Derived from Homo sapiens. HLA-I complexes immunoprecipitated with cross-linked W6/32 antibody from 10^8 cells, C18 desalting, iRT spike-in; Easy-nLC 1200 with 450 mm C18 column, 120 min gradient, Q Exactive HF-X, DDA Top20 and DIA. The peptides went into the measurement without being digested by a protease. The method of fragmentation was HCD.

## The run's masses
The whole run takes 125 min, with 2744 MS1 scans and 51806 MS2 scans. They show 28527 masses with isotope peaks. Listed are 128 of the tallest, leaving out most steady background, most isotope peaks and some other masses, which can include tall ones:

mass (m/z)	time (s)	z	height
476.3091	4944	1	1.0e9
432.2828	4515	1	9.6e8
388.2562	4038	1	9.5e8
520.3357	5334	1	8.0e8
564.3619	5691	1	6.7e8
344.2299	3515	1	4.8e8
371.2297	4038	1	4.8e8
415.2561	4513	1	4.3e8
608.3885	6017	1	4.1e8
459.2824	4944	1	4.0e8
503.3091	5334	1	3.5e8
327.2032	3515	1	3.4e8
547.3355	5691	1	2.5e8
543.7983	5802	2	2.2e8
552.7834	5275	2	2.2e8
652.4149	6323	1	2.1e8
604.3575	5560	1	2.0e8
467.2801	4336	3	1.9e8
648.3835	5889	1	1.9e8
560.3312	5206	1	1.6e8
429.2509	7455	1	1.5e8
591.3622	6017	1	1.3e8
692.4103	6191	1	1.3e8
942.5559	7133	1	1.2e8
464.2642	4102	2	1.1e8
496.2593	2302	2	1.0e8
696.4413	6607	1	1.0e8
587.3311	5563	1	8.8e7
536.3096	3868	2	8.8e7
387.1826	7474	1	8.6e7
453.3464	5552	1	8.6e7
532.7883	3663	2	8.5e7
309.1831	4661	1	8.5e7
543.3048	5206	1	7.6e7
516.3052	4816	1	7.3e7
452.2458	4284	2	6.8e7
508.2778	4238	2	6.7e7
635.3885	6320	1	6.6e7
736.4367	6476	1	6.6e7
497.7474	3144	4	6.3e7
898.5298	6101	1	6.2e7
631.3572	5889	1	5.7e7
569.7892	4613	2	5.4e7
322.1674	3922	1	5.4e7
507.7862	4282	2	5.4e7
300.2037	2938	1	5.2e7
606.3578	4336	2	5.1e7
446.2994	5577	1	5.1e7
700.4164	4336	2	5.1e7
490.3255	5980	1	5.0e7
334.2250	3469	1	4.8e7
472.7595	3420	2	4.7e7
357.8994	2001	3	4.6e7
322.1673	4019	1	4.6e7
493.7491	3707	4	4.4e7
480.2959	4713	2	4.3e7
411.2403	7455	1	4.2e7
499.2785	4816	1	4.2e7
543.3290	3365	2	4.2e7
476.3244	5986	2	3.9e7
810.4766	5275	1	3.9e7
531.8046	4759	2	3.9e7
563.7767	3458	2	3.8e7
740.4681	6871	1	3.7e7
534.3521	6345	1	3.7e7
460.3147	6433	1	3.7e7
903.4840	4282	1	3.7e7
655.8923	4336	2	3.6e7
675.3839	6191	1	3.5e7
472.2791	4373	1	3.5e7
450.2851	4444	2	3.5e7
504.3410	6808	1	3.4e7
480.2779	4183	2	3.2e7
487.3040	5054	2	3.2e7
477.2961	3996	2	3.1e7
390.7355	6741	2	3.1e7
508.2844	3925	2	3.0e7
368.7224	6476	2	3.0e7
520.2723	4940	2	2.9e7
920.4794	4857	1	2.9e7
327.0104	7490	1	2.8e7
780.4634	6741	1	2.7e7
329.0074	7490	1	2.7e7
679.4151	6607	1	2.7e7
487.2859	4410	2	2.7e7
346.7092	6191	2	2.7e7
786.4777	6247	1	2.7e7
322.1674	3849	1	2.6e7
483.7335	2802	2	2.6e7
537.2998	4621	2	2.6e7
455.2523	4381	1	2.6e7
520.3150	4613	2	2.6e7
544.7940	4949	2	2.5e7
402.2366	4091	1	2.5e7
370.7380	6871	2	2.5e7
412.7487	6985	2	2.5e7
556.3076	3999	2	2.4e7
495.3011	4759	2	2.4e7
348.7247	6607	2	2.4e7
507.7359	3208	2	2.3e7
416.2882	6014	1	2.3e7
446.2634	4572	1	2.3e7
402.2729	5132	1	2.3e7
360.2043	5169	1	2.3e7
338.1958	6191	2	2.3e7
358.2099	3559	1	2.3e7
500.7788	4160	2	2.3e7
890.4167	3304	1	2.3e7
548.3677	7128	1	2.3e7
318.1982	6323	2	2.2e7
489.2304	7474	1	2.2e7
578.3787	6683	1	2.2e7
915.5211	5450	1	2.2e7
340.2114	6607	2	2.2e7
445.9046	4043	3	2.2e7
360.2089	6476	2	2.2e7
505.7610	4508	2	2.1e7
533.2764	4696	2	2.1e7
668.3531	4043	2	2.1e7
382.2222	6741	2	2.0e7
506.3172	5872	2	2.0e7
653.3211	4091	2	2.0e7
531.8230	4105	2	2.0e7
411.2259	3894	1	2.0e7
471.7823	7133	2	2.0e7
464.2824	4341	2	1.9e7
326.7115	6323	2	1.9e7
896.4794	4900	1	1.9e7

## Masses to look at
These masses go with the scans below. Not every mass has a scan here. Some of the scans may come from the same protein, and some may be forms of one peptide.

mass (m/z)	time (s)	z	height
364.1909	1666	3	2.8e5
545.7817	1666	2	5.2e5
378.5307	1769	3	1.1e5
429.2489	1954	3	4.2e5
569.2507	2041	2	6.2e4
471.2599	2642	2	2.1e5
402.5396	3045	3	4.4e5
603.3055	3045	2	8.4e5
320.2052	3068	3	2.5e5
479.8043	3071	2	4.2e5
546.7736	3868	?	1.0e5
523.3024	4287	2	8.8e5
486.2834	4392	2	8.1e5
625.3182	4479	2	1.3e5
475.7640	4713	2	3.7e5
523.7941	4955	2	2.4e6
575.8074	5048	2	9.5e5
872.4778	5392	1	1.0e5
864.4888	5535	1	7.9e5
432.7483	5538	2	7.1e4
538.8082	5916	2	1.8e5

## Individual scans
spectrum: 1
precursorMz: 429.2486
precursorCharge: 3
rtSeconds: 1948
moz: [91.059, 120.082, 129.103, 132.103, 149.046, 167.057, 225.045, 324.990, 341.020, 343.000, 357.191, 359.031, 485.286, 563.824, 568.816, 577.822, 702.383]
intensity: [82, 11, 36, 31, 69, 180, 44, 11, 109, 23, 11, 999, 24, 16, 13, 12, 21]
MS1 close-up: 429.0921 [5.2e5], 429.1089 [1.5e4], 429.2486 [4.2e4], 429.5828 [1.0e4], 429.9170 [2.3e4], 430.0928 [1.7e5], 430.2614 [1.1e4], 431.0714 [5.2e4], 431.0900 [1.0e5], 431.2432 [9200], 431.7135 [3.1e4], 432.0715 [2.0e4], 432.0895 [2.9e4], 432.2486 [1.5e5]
Peak assignments: {"y(1)": 132.103, "y(6)": 702.383, "b(3)": 357.191, "b(4)": 485.286, "b(10)^2+": 577.822, "b(10)-H2O^2+": 568.816}
Leading candidate: REAKVERPSTL
P(correct): 90%

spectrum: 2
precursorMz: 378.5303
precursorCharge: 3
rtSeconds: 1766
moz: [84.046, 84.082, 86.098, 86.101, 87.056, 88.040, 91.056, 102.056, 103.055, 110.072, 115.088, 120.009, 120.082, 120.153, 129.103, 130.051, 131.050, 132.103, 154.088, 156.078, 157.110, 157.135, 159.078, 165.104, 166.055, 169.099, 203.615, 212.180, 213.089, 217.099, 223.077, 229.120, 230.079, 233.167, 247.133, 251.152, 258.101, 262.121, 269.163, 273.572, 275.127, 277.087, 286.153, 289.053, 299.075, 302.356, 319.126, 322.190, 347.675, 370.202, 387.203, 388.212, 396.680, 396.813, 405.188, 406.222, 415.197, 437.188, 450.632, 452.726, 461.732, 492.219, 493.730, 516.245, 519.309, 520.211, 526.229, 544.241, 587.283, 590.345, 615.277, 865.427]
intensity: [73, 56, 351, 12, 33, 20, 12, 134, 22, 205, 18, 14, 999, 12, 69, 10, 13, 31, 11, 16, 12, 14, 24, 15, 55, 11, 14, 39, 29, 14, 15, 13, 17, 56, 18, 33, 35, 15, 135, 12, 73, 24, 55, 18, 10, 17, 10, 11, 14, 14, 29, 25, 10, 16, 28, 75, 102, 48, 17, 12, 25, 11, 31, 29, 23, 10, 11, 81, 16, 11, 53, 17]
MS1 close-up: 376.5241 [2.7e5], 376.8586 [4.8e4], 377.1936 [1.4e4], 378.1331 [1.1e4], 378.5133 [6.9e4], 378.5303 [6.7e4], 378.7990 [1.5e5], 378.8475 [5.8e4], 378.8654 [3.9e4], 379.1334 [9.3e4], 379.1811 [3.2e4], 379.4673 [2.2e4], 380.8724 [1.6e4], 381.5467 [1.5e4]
Peak assignments: {"y(1)": 132.103, "y(2)": 269.163, "y(3)": 406.222, "y(3)^2+": 203.615, "y(4)": 519.309, "y(5)": 590.345, "b(2)": 286.153, "b(3)": 415.197, "b(4)": 544.241, "b(5)": 615.277, "b(7)": 865.427, "y(2)-H2O": 251.152, "y(3)-H2O": 388.212, "b(4)-H2O": 526.229, "a(3)": 387.203, "a(4)": 516.245, "a(5)": 587.283, "int. AIH": 322.190, "immonium E-H2O": 84.046, "immonium L/I": 86.098, "immonium E": 102.056, "immonium H": 110.072}
Leading candidate: REEEAIHHL
P(correct): 99%

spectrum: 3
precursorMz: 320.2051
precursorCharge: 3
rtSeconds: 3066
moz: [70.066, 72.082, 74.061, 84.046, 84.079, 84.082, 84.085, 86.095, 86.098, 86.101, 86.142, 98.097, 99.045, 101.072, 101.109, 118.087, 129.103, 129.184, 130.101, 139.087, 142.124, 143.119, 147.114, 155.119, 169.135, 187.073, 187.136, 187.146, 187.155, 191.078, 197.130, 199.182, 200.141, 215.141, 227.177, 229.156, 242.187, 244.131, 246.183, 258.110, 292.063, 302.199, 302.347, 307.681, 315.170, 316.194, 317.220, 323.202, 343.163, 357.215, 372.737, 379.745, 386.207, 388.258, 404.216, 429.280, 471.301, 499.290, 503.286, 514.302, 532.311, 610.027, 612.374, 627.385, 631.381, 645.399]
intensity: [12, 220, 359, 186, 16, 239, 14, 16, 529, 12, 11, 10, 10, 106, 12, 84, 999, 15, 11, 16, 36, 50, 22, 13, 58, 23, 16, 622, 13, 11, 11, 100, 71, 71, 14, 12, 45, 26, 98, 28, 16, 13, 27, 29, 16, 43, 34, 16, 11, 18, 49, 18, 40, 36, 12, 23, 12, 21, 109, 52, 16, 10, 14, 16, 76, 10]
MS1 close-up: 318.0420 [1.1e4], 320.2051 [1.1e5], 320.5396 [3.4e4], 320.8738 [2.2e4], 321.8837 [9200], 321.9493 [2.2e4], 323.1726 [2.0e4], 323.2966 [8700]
Peak assignments: {"y(1)": 118.087, "y(2)": 246.183, "y(3)": 317.220, "y(4)": 388.258, "y(5)": 503.286, "y(6)": 631.381, "y(6)^2+": 316.194, "y(7)^2+": 372.737, "y(8)^2+": 429.280, "b(2)": 215.141, "b(7)^2+": 357.215, "y(2)-NH3": 229.156, "y(6)-NH3^2+": 307.681, "b(2)-H2O": 197.130, "a(1)": 74.061, "a(2)": 187.146, "int. DA": 187.073, "int. LL-CO": 199.182, "int. AK": 200.141, "int. LL": 227.177, "int. LK": 242.187, "int. KD": 244.131, "int. DAA": 258.110, "int. KDA": 315.170, "int. KDAA": 386.207, "immonium V": 72.082, "immonium K-NH3": 84.082, "immonium L/I": 86.098, "immonium K": 101.109}
Leading candidate: TLLKDAAKV
P(correct): 99%

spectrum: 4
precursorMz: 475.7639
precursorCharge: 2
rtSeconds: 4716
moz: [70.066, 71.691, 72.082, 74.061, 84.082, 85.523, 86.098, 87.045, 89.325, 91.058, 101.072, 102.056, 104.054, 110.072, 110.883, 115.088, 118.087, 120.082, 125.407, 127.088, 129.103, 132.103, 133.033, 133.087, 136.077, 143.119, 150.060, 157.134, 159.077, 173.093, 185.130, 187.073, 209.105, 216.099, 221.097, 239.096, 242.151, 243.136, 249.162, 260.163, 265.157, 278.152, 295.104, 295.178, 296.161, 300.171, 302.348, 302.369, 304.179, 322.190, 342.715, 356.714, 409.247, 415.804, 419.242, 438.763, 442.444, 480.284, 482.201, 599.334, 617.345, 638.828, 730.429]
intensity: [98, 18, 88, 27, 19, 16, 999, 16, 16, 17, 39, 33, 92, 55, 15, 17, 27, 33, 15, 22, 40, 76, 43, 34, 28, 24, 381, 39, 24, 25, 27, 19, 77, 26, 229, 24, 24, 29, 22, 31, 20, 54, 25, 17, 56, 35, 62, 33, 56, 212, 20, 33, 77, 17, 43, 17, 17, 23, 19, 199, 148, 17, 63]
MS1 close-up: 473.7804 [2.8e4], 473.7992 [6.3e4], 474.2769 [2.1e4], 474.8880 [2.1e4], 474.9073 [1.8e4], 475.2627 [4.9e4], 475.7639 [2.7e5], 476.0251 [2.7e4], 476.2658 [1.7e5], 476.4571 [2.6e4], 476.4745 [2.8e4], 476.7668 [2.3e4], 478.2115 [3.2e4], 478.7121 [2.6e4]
Peak assignments: {"y(1)": 150.060, "y(2)": 221.097, "b(2)": 209.105, "b(3)": 322.190, "b(4)": 419.242, "b(6)": 617.345, "b(7)": 730.429, "b(3)-H2O": 304.179, "b(6)-H2O": 599.334, "b(6)-H2O^2+": 300.171, "b(7)-H2O^2+": 356.714, "int. AI-CO": 157.134, "int. AI": 185.130, "int. PPT-H2O": 278.152, "int. PPT": 296.161, "int. IPPT": 409.247, "int. PPTLA": 480.284, "immonium P": 70.066, "immonium T": 74.061, "immonium L/I": 86.098, "immonium M": 104.054, "immonium H": 110.072}
Leading candidate: HAIPPTLAM
P(correct): 95%

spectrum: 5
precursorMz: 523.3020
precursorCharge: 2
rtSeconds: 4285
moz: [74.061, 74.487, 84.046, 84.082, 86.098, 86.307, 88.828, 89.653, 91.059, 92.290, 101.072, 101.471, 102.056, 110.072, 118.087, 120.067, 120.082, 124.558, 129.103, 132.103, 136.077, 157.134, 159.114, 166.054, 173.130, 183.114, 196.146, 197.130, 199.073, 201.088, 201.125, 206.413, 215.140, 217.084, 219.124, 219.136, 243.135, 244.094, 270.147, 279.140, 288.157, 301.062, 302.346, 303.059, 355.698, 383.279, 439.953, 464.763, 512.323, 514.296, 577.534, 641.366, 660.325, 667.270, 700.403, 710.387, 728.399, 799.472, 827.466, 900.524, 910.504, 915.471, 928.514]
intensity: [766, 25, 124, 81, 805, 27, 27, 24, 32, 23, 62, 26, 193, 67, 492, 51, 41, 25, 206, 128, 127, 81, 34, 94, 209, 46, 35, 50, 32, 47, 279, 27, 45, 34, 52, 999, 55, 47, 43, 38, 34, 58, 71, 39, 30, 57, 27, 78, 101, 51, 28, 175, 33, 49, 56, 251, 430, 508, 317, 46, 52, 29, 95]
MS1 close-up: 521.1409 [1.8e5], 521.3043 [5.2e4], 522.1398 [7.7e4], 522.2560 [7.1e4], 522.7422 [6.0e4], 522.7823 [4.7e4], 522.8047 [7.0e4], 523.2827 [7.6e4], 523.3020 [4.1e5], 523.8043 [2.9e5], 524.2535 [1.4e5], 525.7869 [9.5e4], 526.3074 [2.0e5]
Peak assignments: {"y(1)": 118.087, "y(2)": 219.136, "b(3)": 383.279, "b(4)": 512.323, "b(5)": 641.366, "b(6)": 728.399, "b(7)": 827.466, "b(8)": 928.514, "b(8)^2+": 464.763, "y(2)-H2O": 201.125, "b(6)-H2O": 710.387, "b(6)-H2O^2+": 355.698, "b(8)-H2O": 910.504, "a(6)": 700.403, "a(7)": 799.472, "a(8)": 900.524, "prec-H2O^2+": 514.296, "int. ES-H2O": 199.073, "int. IE-CO": 215.140, "int. ES": 217.084, "int. IE": 243.135, "int. SVT-H2O": 270.147, "int. SVT": 288.157, "immonium T": 74.061, "immonium E-H2O": 84.046, "immonium L/I": 86.098, "immonium E": 102.056}
Leading candidate: RLIEESVTV
P(correct): 99%

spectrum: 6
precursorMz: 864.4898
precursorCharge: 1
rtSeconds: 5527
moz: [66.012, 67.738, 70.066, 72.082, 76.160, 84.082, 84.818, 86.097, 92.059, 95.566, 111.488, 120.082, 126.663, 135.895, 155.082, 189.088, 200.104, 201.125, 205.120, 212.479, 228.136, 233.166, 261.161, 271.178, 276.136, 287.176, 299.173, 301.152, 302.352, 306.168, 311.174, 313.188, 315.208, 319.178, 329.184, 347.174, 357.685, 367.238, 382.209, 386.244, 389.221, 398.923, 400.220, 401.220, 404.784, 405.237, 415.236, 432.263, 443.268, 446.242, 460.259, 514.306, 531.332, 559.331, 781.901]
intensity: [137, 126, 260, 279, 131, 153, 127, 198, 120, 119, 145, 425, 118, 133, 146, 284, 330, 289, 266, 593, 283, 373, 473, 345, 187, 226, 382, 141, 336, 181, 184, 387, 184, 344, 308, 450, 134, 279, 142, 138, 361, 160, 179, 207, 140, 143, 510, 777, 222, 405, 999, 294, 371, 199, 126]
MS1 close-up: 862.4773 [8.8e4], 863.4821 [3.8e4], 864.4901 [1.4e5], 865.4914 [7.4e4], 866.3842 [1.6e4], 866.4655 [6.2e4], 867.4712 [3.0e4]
Peak assignments: {"y(2)": 205.120, "y(3)": 306.168, "y(4)": 405.237, "b(2)": 261.161, "b(4)": 389.221, "b(5)": 460.259, "b(6)": 559.331, "a(2)": 233.166, "a(5)": 432.263, "a(6)": 531.332, "int. AGA": 200.104, "int. GAV": 228.136, "int. AGAV": 299.173, "int. LAGA": 313.188, "int. GAVT": 329.184, "immonium V": 72.082, "immonium L/I": 86.097, "immonium F": 120.082}
Leading candidate: FLAGAVTSV
P(correct): 98%

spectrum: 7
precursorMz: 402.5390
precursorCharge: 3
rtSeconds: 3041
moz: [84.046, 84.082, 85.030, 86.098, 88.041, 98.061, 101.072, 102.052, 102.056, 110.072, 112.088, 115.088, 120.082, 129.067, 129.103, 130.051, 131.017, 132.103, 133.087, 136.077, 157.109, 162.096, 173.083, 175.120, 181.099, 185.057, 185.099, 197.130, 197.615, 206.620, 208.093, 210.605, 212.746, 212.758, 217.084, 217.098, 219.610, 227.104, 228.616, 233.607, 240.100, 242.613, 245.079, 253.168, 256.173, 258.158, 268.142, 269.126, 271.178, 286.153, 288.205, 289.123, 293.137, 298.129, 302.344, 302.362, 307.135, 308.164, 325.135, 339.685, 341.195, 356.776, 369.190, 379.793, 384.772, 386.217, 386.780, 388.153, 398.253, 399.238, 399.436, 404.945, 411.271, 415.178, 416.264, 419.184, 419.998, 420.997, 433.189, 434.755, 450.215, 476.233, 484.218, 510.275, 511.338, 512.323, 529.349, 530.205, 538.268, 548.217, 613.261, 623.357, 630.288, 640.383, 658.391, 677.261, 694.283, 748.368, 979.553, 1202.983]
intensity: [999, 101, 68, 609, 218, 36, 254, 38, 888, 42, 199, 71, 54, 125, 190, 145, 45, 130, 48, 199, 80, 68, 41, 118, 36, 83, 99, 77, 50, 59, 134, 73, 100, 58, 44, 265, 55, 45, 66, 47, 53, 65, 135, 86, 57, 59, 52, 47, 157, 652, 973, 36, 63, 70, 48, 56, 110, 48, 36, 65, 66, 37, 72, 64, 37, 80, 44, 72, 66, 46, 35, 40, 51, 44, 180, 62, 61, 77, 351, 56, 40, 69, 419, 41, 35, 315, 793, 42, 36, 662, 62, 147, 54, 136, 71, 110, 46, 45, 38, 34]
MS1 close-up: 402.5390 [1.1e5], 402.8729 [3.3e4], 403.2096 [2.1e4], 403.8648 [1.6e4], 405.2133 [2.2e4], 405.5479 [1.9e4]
Peak assignments: {"y(1)": 132.103, "y(6)": 658.391, "b(2)": 286.153, "b(3)": 433.189, "b(3)^2+": 217.098, "b(4)": 548.217, "b(5)^2+": 325.135, "y(6)-H2O": 640.383, "b(2)-H2O": 268.142, "b(2)-NH3": 269.126, "b(3)-CH4SO": 369.190, "b(3)-H2O": 415.178, "b(3)-H2O^2+": 208.093, "b(4)-CH4SO": 484.218, "b(4)-H2O": 530.205, "a(2)": 258.158, "immonium E-H2O": 84.046, "immonium L/I": 86.098, "immonium D": 88.041, "immonium E": 102.056, "immonium R-NH3": 112.088}
Leading candidate: REM(+15.99)DTARTPL
P(correct): 98%

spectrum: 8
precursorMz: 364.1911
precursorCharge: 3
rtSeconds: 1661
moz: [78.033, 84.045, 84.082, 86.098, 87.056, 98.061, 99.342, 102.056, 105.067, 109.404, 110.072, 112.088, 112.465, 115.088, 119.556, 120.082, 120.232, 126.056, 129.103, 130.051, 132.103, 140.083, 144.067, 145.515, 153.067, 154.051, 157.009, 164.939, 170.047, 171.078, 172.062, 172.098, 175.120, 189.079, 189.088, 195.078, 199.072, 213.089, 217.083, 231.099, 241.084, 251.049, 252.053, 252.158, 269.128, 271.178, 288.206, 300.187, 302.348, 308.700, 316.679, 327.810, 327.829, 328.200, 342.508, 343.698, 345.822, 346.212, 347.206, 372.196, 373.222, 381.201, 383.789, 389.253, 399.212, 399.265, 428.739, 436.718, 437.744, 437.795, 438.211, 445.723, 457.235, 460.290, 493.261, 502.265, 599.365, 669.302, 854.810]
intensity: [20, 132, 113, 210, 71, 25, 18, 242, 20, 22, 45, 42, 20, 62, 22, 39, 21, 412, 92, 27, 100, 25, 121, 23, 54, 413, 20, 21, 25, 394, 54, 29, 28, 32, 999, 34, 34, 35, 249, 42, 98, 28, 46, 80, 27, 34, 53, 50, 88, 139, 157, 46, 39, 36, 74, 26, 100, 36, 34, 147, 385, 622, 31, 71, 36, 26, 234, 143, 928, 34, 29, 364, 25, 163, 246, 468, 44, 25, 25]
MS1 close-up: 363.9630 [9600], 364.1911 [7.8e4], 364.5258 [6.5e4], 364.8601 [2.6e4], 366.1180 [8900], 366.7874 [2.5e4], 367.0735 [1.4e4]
Peak assignments: {"y(1)": 132.103, "y(2)": 288.206, "y(3)": 389.253, "y(4)": 460.290, "y(5)^2+": 308.700, "y(6)^2+": 373.222, "y(7)^2+": 437.744, "y(8)^2+": 502.265, "b(2)": 217.083, "y(2)-NH3": 271.178, "y(5)-NH3": 599.365, "y(5)-NH3^2+": 300.187, "y(7)-H2O^2+": 428.739, "y(8)-H2O^2+": 493.261, "b(2)-H2O": 199.072, "a(2)": 189.088, "immonium E-H2O": 84.045, "immonium L/I": 86.098, "immonium E": 102.056, "immonium R-NH3": 112.088}
Leading candidate: SEEERATRL
P(correct): 99%

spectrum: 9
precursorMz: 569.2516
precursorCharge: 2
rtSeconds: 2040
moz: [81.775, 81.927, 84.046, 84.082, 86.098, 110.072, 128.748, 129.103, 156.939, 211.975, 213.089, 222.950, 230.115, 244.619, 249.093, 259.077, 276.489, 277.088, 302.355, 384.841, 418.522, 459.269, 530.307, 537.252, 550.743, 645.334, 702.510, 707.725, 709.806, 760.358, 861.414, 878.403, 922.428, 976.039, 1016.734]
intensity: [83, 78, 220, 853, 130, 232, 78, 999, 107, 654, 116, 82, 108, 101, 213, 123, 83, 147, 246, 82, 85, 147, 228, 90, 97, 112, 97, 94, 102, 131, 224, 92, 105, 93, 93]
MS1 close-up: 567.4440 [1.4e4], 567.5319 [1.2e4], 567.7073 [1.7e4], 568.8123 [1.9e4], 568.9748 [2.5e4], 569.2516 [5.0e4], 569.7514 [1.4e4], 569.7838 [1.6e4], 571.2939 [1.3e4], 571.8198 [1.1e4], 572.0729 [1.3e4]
Peak assignments: {"y(4)": 459.269, "y(5)": 530.307, "y(6)": 645.334, "y(7)": 760.358, "y(8)": 861.414, "b(2)": 277.088, "b(2)-CH4SO": 213.089, "b(2)-H2O": 259.077, "a(2)": 249.093, "prec-CH4SO^2+": 537.252, "immonium E-H2O": 84.046, "immonium L/I": 86.098}
Leading candidate: M(+15.99)ETDDAGNRL
P(correct): 99%

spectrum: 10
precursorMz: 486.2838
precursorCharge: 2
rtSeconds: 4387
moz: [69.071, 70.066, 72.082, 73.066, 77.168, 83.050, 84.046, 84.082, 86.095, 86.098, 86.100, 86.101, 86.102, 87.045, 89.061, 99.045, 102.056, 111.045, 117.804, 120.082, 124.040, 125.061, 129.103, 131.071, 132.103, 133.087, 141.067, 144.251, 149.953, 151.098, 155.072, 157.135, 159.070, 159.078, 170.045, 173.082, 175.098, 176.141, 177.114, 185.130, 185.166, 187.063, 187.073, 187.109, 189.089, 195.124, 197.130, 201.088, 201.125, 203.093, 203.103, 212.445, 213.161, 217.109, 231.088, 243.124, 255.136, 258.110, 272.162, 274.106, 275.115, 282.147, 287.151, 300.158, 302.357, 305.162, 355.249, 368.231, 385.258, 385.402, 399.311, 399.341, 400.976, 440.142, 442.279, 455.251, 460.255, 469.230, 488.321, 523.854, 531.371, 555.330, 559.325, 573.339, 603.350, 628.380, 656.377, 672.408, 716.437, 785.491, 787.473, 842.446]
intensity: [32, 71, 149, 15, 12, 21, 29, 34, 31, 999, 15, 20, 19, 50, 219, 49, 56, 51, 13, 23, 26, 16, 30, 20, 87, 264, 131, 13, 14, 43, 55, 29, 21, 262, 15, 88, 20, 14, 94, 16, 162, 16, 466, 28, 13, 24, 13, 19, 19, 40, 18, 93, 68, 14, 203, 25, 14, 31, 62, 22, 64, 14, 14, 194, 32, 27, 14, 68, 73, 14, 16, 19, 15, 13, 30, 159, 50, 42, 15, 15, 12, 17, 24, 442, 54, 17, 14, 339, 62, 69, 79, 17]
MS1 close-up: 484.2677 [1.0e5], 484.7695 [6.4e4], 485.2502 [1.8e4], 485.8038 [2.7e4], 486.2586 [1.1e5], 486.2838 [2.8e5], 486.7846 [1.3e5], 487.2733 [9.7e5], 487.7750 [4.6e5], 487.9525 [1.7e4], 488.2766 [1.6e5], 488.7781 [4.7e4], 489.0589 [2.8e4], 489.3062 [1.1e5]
Peak assignments: {"y(1)": 132.103, "y(3)": 385.258, "y(5)": 573.339, "y(6)": 672.408, "y(7)": 785.491, "b(2)": 187.073, "b(3)": 300.158, "y(3)-NH3": 368.231, "y(5)-H2O": 555.330, "b(3)-H2O": 282.147, "a(2)": 159.078, "a(3)": 272.162, "int. IV-CO": 185.166, "int. VS": 187.109, "int. ST": 189.089, "int. IV": 213.161, "immonium P": 70.066, "immonium V": 72.082, "immonium E-H2O": 84.046, "immonium L/I": 86.098, "immonium E": 102.056}
Leading candidate: GEIVSTPRL
P(correct): 98%

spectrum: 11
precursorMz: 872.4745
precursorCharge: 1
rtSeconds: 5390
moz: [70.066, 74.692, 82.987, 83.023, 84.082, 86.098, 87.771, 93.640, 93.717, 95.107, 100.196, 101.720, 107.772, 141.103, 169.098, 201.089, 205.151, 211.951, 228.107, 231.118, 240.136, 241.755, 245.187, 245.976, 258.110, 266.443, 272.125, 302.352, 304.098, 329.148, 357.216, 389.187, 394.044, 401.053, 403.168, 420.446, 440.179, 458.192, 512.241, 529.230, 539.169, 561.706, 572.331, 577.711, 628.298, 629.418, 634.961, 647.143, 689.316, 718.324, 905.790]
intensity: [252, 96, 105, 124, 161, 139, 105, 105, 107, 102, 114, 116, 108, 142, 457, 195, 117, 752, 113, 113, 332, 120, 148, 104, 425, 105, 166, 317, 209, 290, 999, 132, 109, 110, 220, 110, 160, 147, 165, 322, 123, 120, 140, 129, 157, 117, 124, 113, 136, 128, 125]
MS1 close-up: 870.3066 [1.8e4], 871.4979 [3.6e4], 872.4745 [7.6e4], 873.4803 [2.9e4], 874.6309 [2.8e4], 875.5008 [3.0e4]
Peak assignments: {"y(2)": 245.187, "b(2)": 201.089, "b(3)": 272.125, "b(4)": 329.148, "b(5)": 458.192, "b(6)": 529.230, "b(7)": 628.298, "b(5)-H2O": 440.179, "immonium L/I": 86.098}
Leading candidate: AEAGEAVLL
P(correct): 90%

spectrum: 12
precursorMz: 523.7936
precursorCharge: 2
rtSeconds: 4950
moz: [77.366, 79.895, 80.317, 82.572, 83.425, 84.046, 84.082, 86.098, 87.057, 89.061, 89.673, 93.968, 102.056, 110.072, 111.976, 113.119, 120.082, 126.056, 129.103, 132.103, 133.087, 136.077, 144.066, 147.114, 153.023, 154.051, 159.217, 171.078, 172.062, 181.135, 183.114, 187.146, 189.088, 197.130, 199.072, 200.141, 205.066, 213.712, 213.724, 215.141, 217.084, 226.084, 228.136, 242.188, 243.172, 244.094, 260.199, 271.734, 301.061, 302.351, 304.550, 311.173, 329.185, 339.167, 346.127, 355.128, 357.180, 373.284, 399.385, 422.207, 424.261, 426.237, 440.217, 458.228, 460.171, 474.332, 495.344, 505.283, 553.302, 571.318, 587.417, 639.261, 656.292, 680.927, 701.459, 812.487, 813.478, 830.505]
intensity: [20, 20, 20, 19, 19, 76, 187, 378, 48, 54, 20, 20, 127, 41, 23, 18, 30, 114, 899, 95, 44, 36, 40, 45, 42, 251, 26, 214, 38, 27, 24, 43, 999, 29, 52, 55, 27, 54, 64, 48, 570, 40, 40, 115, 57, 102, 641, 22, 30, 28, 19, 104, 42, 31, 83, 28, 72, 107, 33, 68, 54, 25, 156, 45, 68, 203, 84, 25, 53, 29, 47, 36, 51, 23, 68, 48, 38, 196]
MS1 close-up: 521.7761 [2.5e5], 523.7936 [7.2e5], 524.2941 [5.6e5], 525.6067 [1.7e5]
Peak assignments: {"y(1)": 132.103, "y(2)": 260.199, "y(3)": 373.284, "y(4)": 474.332, "y(5)": 587.417, "y(6)": 701.459, "y(7)": 830.505, "b(2)": 217.084, "b(3)": 346.127, "b(4)": 460.171, "y(2)-H2O": 242.188, "y(2)-NH3": 243.172, "y(7)-H2O": 812.487, "y(7)-NH3": 813.478, "b(2)-H2O": 199.072, "b(6)-H2O": 656.292, "a(2)": 189.088, "int. IT-CO": 187.146, "int. IT-H2O": 197.130, "int. NI-CO": 200.141, "int. IT": 215.141, "int. EN-H2O": 226.084, "int. NI": 228.136, "int. EN": 244.094, "int. NIT-H2O": 311.173, "int. NIT": 329.185, "int. ENI-H2O": 339.167, "int. ENI": 357.180, "int. ENIT": 458.228, "immonium E-H2O": 84.046, "immonium K-NH3": 84.082, "immonium L/I": 86.098, "immonium N": 87.057, "immonium E": 102.056}
Leading candidate: SEENITIKL
P(correct): 99%

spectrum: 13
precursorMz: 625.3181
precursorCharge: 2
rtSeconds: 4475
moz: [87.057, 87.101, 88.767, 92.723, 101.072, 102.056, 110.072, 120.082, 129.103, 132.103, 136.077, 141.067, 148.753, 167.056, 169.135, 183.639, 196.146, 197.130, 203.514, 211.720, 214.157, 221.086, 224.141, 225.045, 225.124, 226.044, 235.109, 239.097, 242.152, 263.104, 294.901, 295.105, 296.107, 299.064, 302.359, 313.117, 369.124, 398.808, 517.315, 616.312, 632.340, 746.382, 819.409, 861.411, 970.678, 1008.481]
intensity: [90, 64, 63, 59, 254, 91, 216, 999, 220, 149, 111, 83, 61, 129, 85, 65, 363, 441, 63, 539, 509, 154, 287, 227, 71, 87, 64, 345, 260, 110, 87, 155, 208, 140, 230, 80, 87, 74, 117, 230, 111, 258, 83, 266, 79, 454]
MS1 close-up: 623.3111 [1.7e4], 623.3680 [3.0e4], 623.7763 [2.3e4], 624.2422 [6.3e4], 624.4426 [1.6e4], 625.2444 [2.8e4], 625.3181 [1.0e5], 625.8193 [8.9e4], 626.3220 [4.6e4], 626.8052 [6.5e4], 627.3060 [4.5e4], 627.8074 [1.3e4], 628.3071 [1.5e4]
Peak assignments: {"y(1)": 132.103, "y(4)": 517.315, "y(5)": 632.340, "y(6)": 746.382, "y(7)": 861.411, "y(8)": 1008.481, "b(2)": 242.152, "b(2)-H2O": 224.141, "b(2)-NH3": 225.124, "a(1)": 101.072, "a(2)": 214.157, "prec-H2O^2+": 616.312, "int. FD-CO": 235.109, "int. FD": 263.104, "immonium N": 87.057, "immonium F": 120.082}
Leading candidate: QLFDNDRTQL
P(correct): 99%

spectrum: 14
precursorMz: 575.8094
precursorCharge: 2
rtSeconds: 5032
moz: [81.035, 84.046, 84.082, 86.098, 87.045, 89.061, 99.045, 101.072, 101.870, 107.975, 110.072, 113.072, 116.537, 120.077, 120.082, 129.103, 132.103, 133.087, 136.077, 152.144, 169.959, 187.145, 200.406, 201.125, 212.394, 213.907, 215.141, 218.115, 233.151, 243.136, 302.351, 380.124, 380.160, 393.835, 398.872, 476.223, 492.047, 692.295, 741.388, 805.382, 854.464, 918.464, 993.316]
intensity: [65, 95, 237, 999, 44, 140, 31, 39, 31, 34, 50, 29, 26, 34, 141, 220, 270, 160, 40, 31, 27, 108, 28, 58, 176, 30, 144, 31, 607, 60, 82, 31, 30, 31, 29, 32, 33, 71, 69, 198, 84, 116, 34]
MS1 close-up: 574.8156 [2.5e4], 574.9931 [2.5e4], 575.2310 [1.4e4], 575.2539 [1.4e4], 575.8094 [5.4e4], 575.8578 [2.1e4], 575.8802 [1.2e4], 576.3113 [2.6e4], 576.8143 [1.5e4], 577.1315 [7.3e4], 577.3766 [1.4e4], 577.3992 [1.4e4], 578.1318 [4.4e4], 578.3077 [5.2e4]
Peak assignments: {"y(1)": 132.103, "y(2)": 233.151, "b(4)": 476.223, "b(6)": 692.295, "b(7)": 805.382, "b(8)": 918.464, "y(2)-H2O": 215.141, "b(7)-CH4SO": 741.388, "b(8)-CH4SO": 854.464, "immonium E-H2O": 84.046, "immonium K-NH3": 84.082, "immonium L/I": 86.098}
Leading candidate: KEAM(+15.99)TDIITL
P(correct): 99%

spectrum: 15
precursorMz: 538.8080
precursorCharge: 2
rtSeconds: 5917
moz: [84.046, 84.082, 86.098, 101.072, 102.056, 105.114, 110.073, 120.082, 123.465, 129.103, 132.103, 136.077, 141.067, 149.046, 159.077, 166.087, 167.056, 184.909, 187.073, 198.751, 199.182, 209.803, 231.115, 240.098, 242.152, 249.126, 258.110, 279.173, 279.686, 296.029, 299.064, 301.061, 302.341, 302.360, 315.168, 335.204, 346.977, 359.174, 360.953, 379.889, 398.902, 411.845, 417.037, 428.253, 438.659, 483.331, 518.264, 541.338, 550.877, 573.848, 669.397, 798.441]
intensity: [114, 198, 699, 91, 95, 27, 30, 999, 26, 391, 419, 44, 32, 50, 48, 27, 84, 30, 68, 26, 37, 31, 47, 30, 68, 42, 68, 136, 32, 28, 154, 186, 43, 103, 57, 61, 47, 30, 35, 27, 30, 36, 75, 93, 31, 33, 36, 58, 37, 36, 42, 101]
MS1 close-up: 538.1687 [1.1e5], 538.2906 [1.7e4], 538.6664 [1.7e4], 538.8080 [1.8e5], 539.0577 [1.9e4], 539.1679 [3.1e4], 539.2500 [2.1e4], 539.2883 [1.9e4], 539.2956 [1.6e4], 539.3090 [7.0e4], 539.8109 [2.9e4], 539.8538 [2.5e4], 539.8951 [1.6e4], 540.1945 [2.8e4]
Peak assignments: {"y(1)": 132.103, "y(2)": 279.173, "b(2)": 187.073, "b(3)": 315.168, "b(4)": 428.253, "b(5)": 541.338, "b(6)": 669.397, "b(6)^2+": 335.204, "b(7)": 798.441, "y(4)-H2O": 518.264, "a(2)": 159.077, "int. QE-H2O": 240.098, "int. IQ": 242.152, "int. QE": 258.110, "int. KIIQ": 483.331, "immonium E-H2O": 84.046, "immonium K-NH3": 84.082, "immonium L/I": 86.098, "immonium Q": 101.072, "immonium E": 102.056, "immonium F": 120.082}
Leading candidate: GEKIIQEFL
P(correct): 99%

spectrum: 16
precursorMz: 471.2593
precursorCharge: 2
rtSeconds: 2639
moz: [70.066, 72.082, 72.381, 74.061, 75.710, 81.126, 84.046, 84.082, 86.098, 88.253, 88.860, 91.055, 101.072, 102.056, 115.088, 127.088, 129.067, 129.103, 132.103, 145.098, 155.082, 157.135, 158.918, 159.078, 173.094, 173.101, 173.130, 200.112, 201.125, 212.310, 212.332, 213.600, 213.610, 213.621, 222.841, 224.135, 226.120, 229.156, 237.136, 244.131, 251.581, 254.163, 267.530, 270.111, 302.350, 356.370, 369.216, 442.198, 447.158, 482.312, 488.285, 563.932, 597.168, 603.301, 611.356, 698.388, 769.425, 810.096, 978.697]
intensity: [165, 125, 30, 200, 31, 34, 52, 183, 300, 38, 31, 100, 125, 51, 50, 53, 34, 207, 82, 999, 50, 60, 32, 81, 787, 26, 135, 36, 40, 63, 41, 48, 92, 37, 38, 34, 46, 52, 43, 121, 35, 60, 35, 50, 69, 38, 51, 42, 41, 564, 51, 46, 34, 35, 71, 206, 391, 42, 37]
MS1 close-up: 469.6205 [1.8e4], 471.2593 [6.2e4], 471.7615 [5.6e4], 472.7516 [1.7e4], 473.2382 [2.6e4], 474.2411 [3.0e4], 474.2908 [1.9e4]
Peak assignments: {"y(1)": 132.103, "y(2)": 229.156, "y(4)": 482.312, "y(5)": 611.356, "y(6)": 698.388, "y(7)": 769.425, "b(2)": 173.094, "b(3)": 244.131, "b(2)-H2O": 155.082, "b(3)-H2O": 226.120, "b(5)-H2O": 442.198, "a(1)": 74.061, "a(2)": 145.098, "int. AS": 159.078, "int. PR": 254.163, "immonium P": 70.066, "immonium E-H2O": 84.046, "immonium L/I": 86.098, "immonium E": 102.056}
Leading candidate: TAASEPRPL
P(correct): 99%

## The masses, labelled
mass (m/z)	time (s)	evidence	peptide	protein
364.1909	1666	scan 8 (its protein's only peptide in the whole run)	SEEERATRL	BRD3 (rests on one peptide)
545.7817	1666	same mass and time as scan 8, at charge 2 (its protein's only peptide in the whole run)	SEEERATRL	BRD3 (rests on one peptide)
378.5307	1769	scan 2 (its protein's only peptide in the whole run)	REEEAIHHL	PCDHGA10 (rests on one peptide)
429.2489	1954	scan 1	REAKVERPSTL	C1orf198
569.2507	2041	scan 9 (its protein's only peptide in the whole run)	M(+15.99)ETDDAGNRL	MED31 (rests on one peptide)
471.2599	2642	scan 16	TAASEPRPL	C1orf198
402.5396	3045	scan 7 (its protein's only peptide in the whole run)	REM(+15.99)DTARTPL	CPSF6 (rests on one peptide)
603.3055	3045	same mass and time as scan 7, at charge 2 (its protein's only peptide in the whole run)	REM(+15.99)DTARTPL	CPSF6 (rests on one peptide)
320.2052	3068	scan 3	TLLKDAAKV	UCHL1
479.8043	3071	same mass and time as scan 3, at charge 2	TLLKDAAKV	UCHL1
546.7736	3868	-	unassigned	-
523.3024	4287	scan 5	RLIEESVTV	NUP160
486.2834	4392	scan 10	GEIVSTPRL	NUP160
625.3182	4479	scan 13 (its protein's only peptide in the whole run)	QLFDNDRTQL	NUTF2 (rests on one peptide)
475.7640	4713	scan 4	HAIPPTLAM	CNOT1
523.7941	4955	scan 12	SEENITIKL	MSH2
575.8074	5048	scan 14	KEAM(+15.99)TDIITL	CPT1A
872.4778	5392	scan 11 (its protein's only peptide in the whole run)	AEAGEAVLL	KIAA2013 (rests on one peptide)
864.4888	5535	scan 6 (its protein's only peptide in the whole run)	FLAGAVTSV	YDJC (rests on one peptide)
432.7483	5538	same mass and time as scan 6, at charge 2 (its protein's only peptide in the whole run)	FLAGAVTSV	YDJC (rests on one peptide)
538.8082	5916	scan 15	GEKIIQEFL	MSH2

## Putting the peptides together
- Scans 1 and 16: 2 peptides of Uncharacterized protein C1orf198 (C1orf198, Q9H425). These scans cover residues 147-155 and 238-248 of its 327 residues.
- Scans 5 and 10: 2 peptides of Nuclear pore complex protein Nup160 (NUP160, Q12769). These scans cover residues 611-619 and 952-960 of its 1436 residues.
- Scans 12 and 15: 2 peptides of DNA mismatch repair protein Msh2 (MSH2, P43246). These scans cover residues 880-888 and 900-908 of its 934 residues.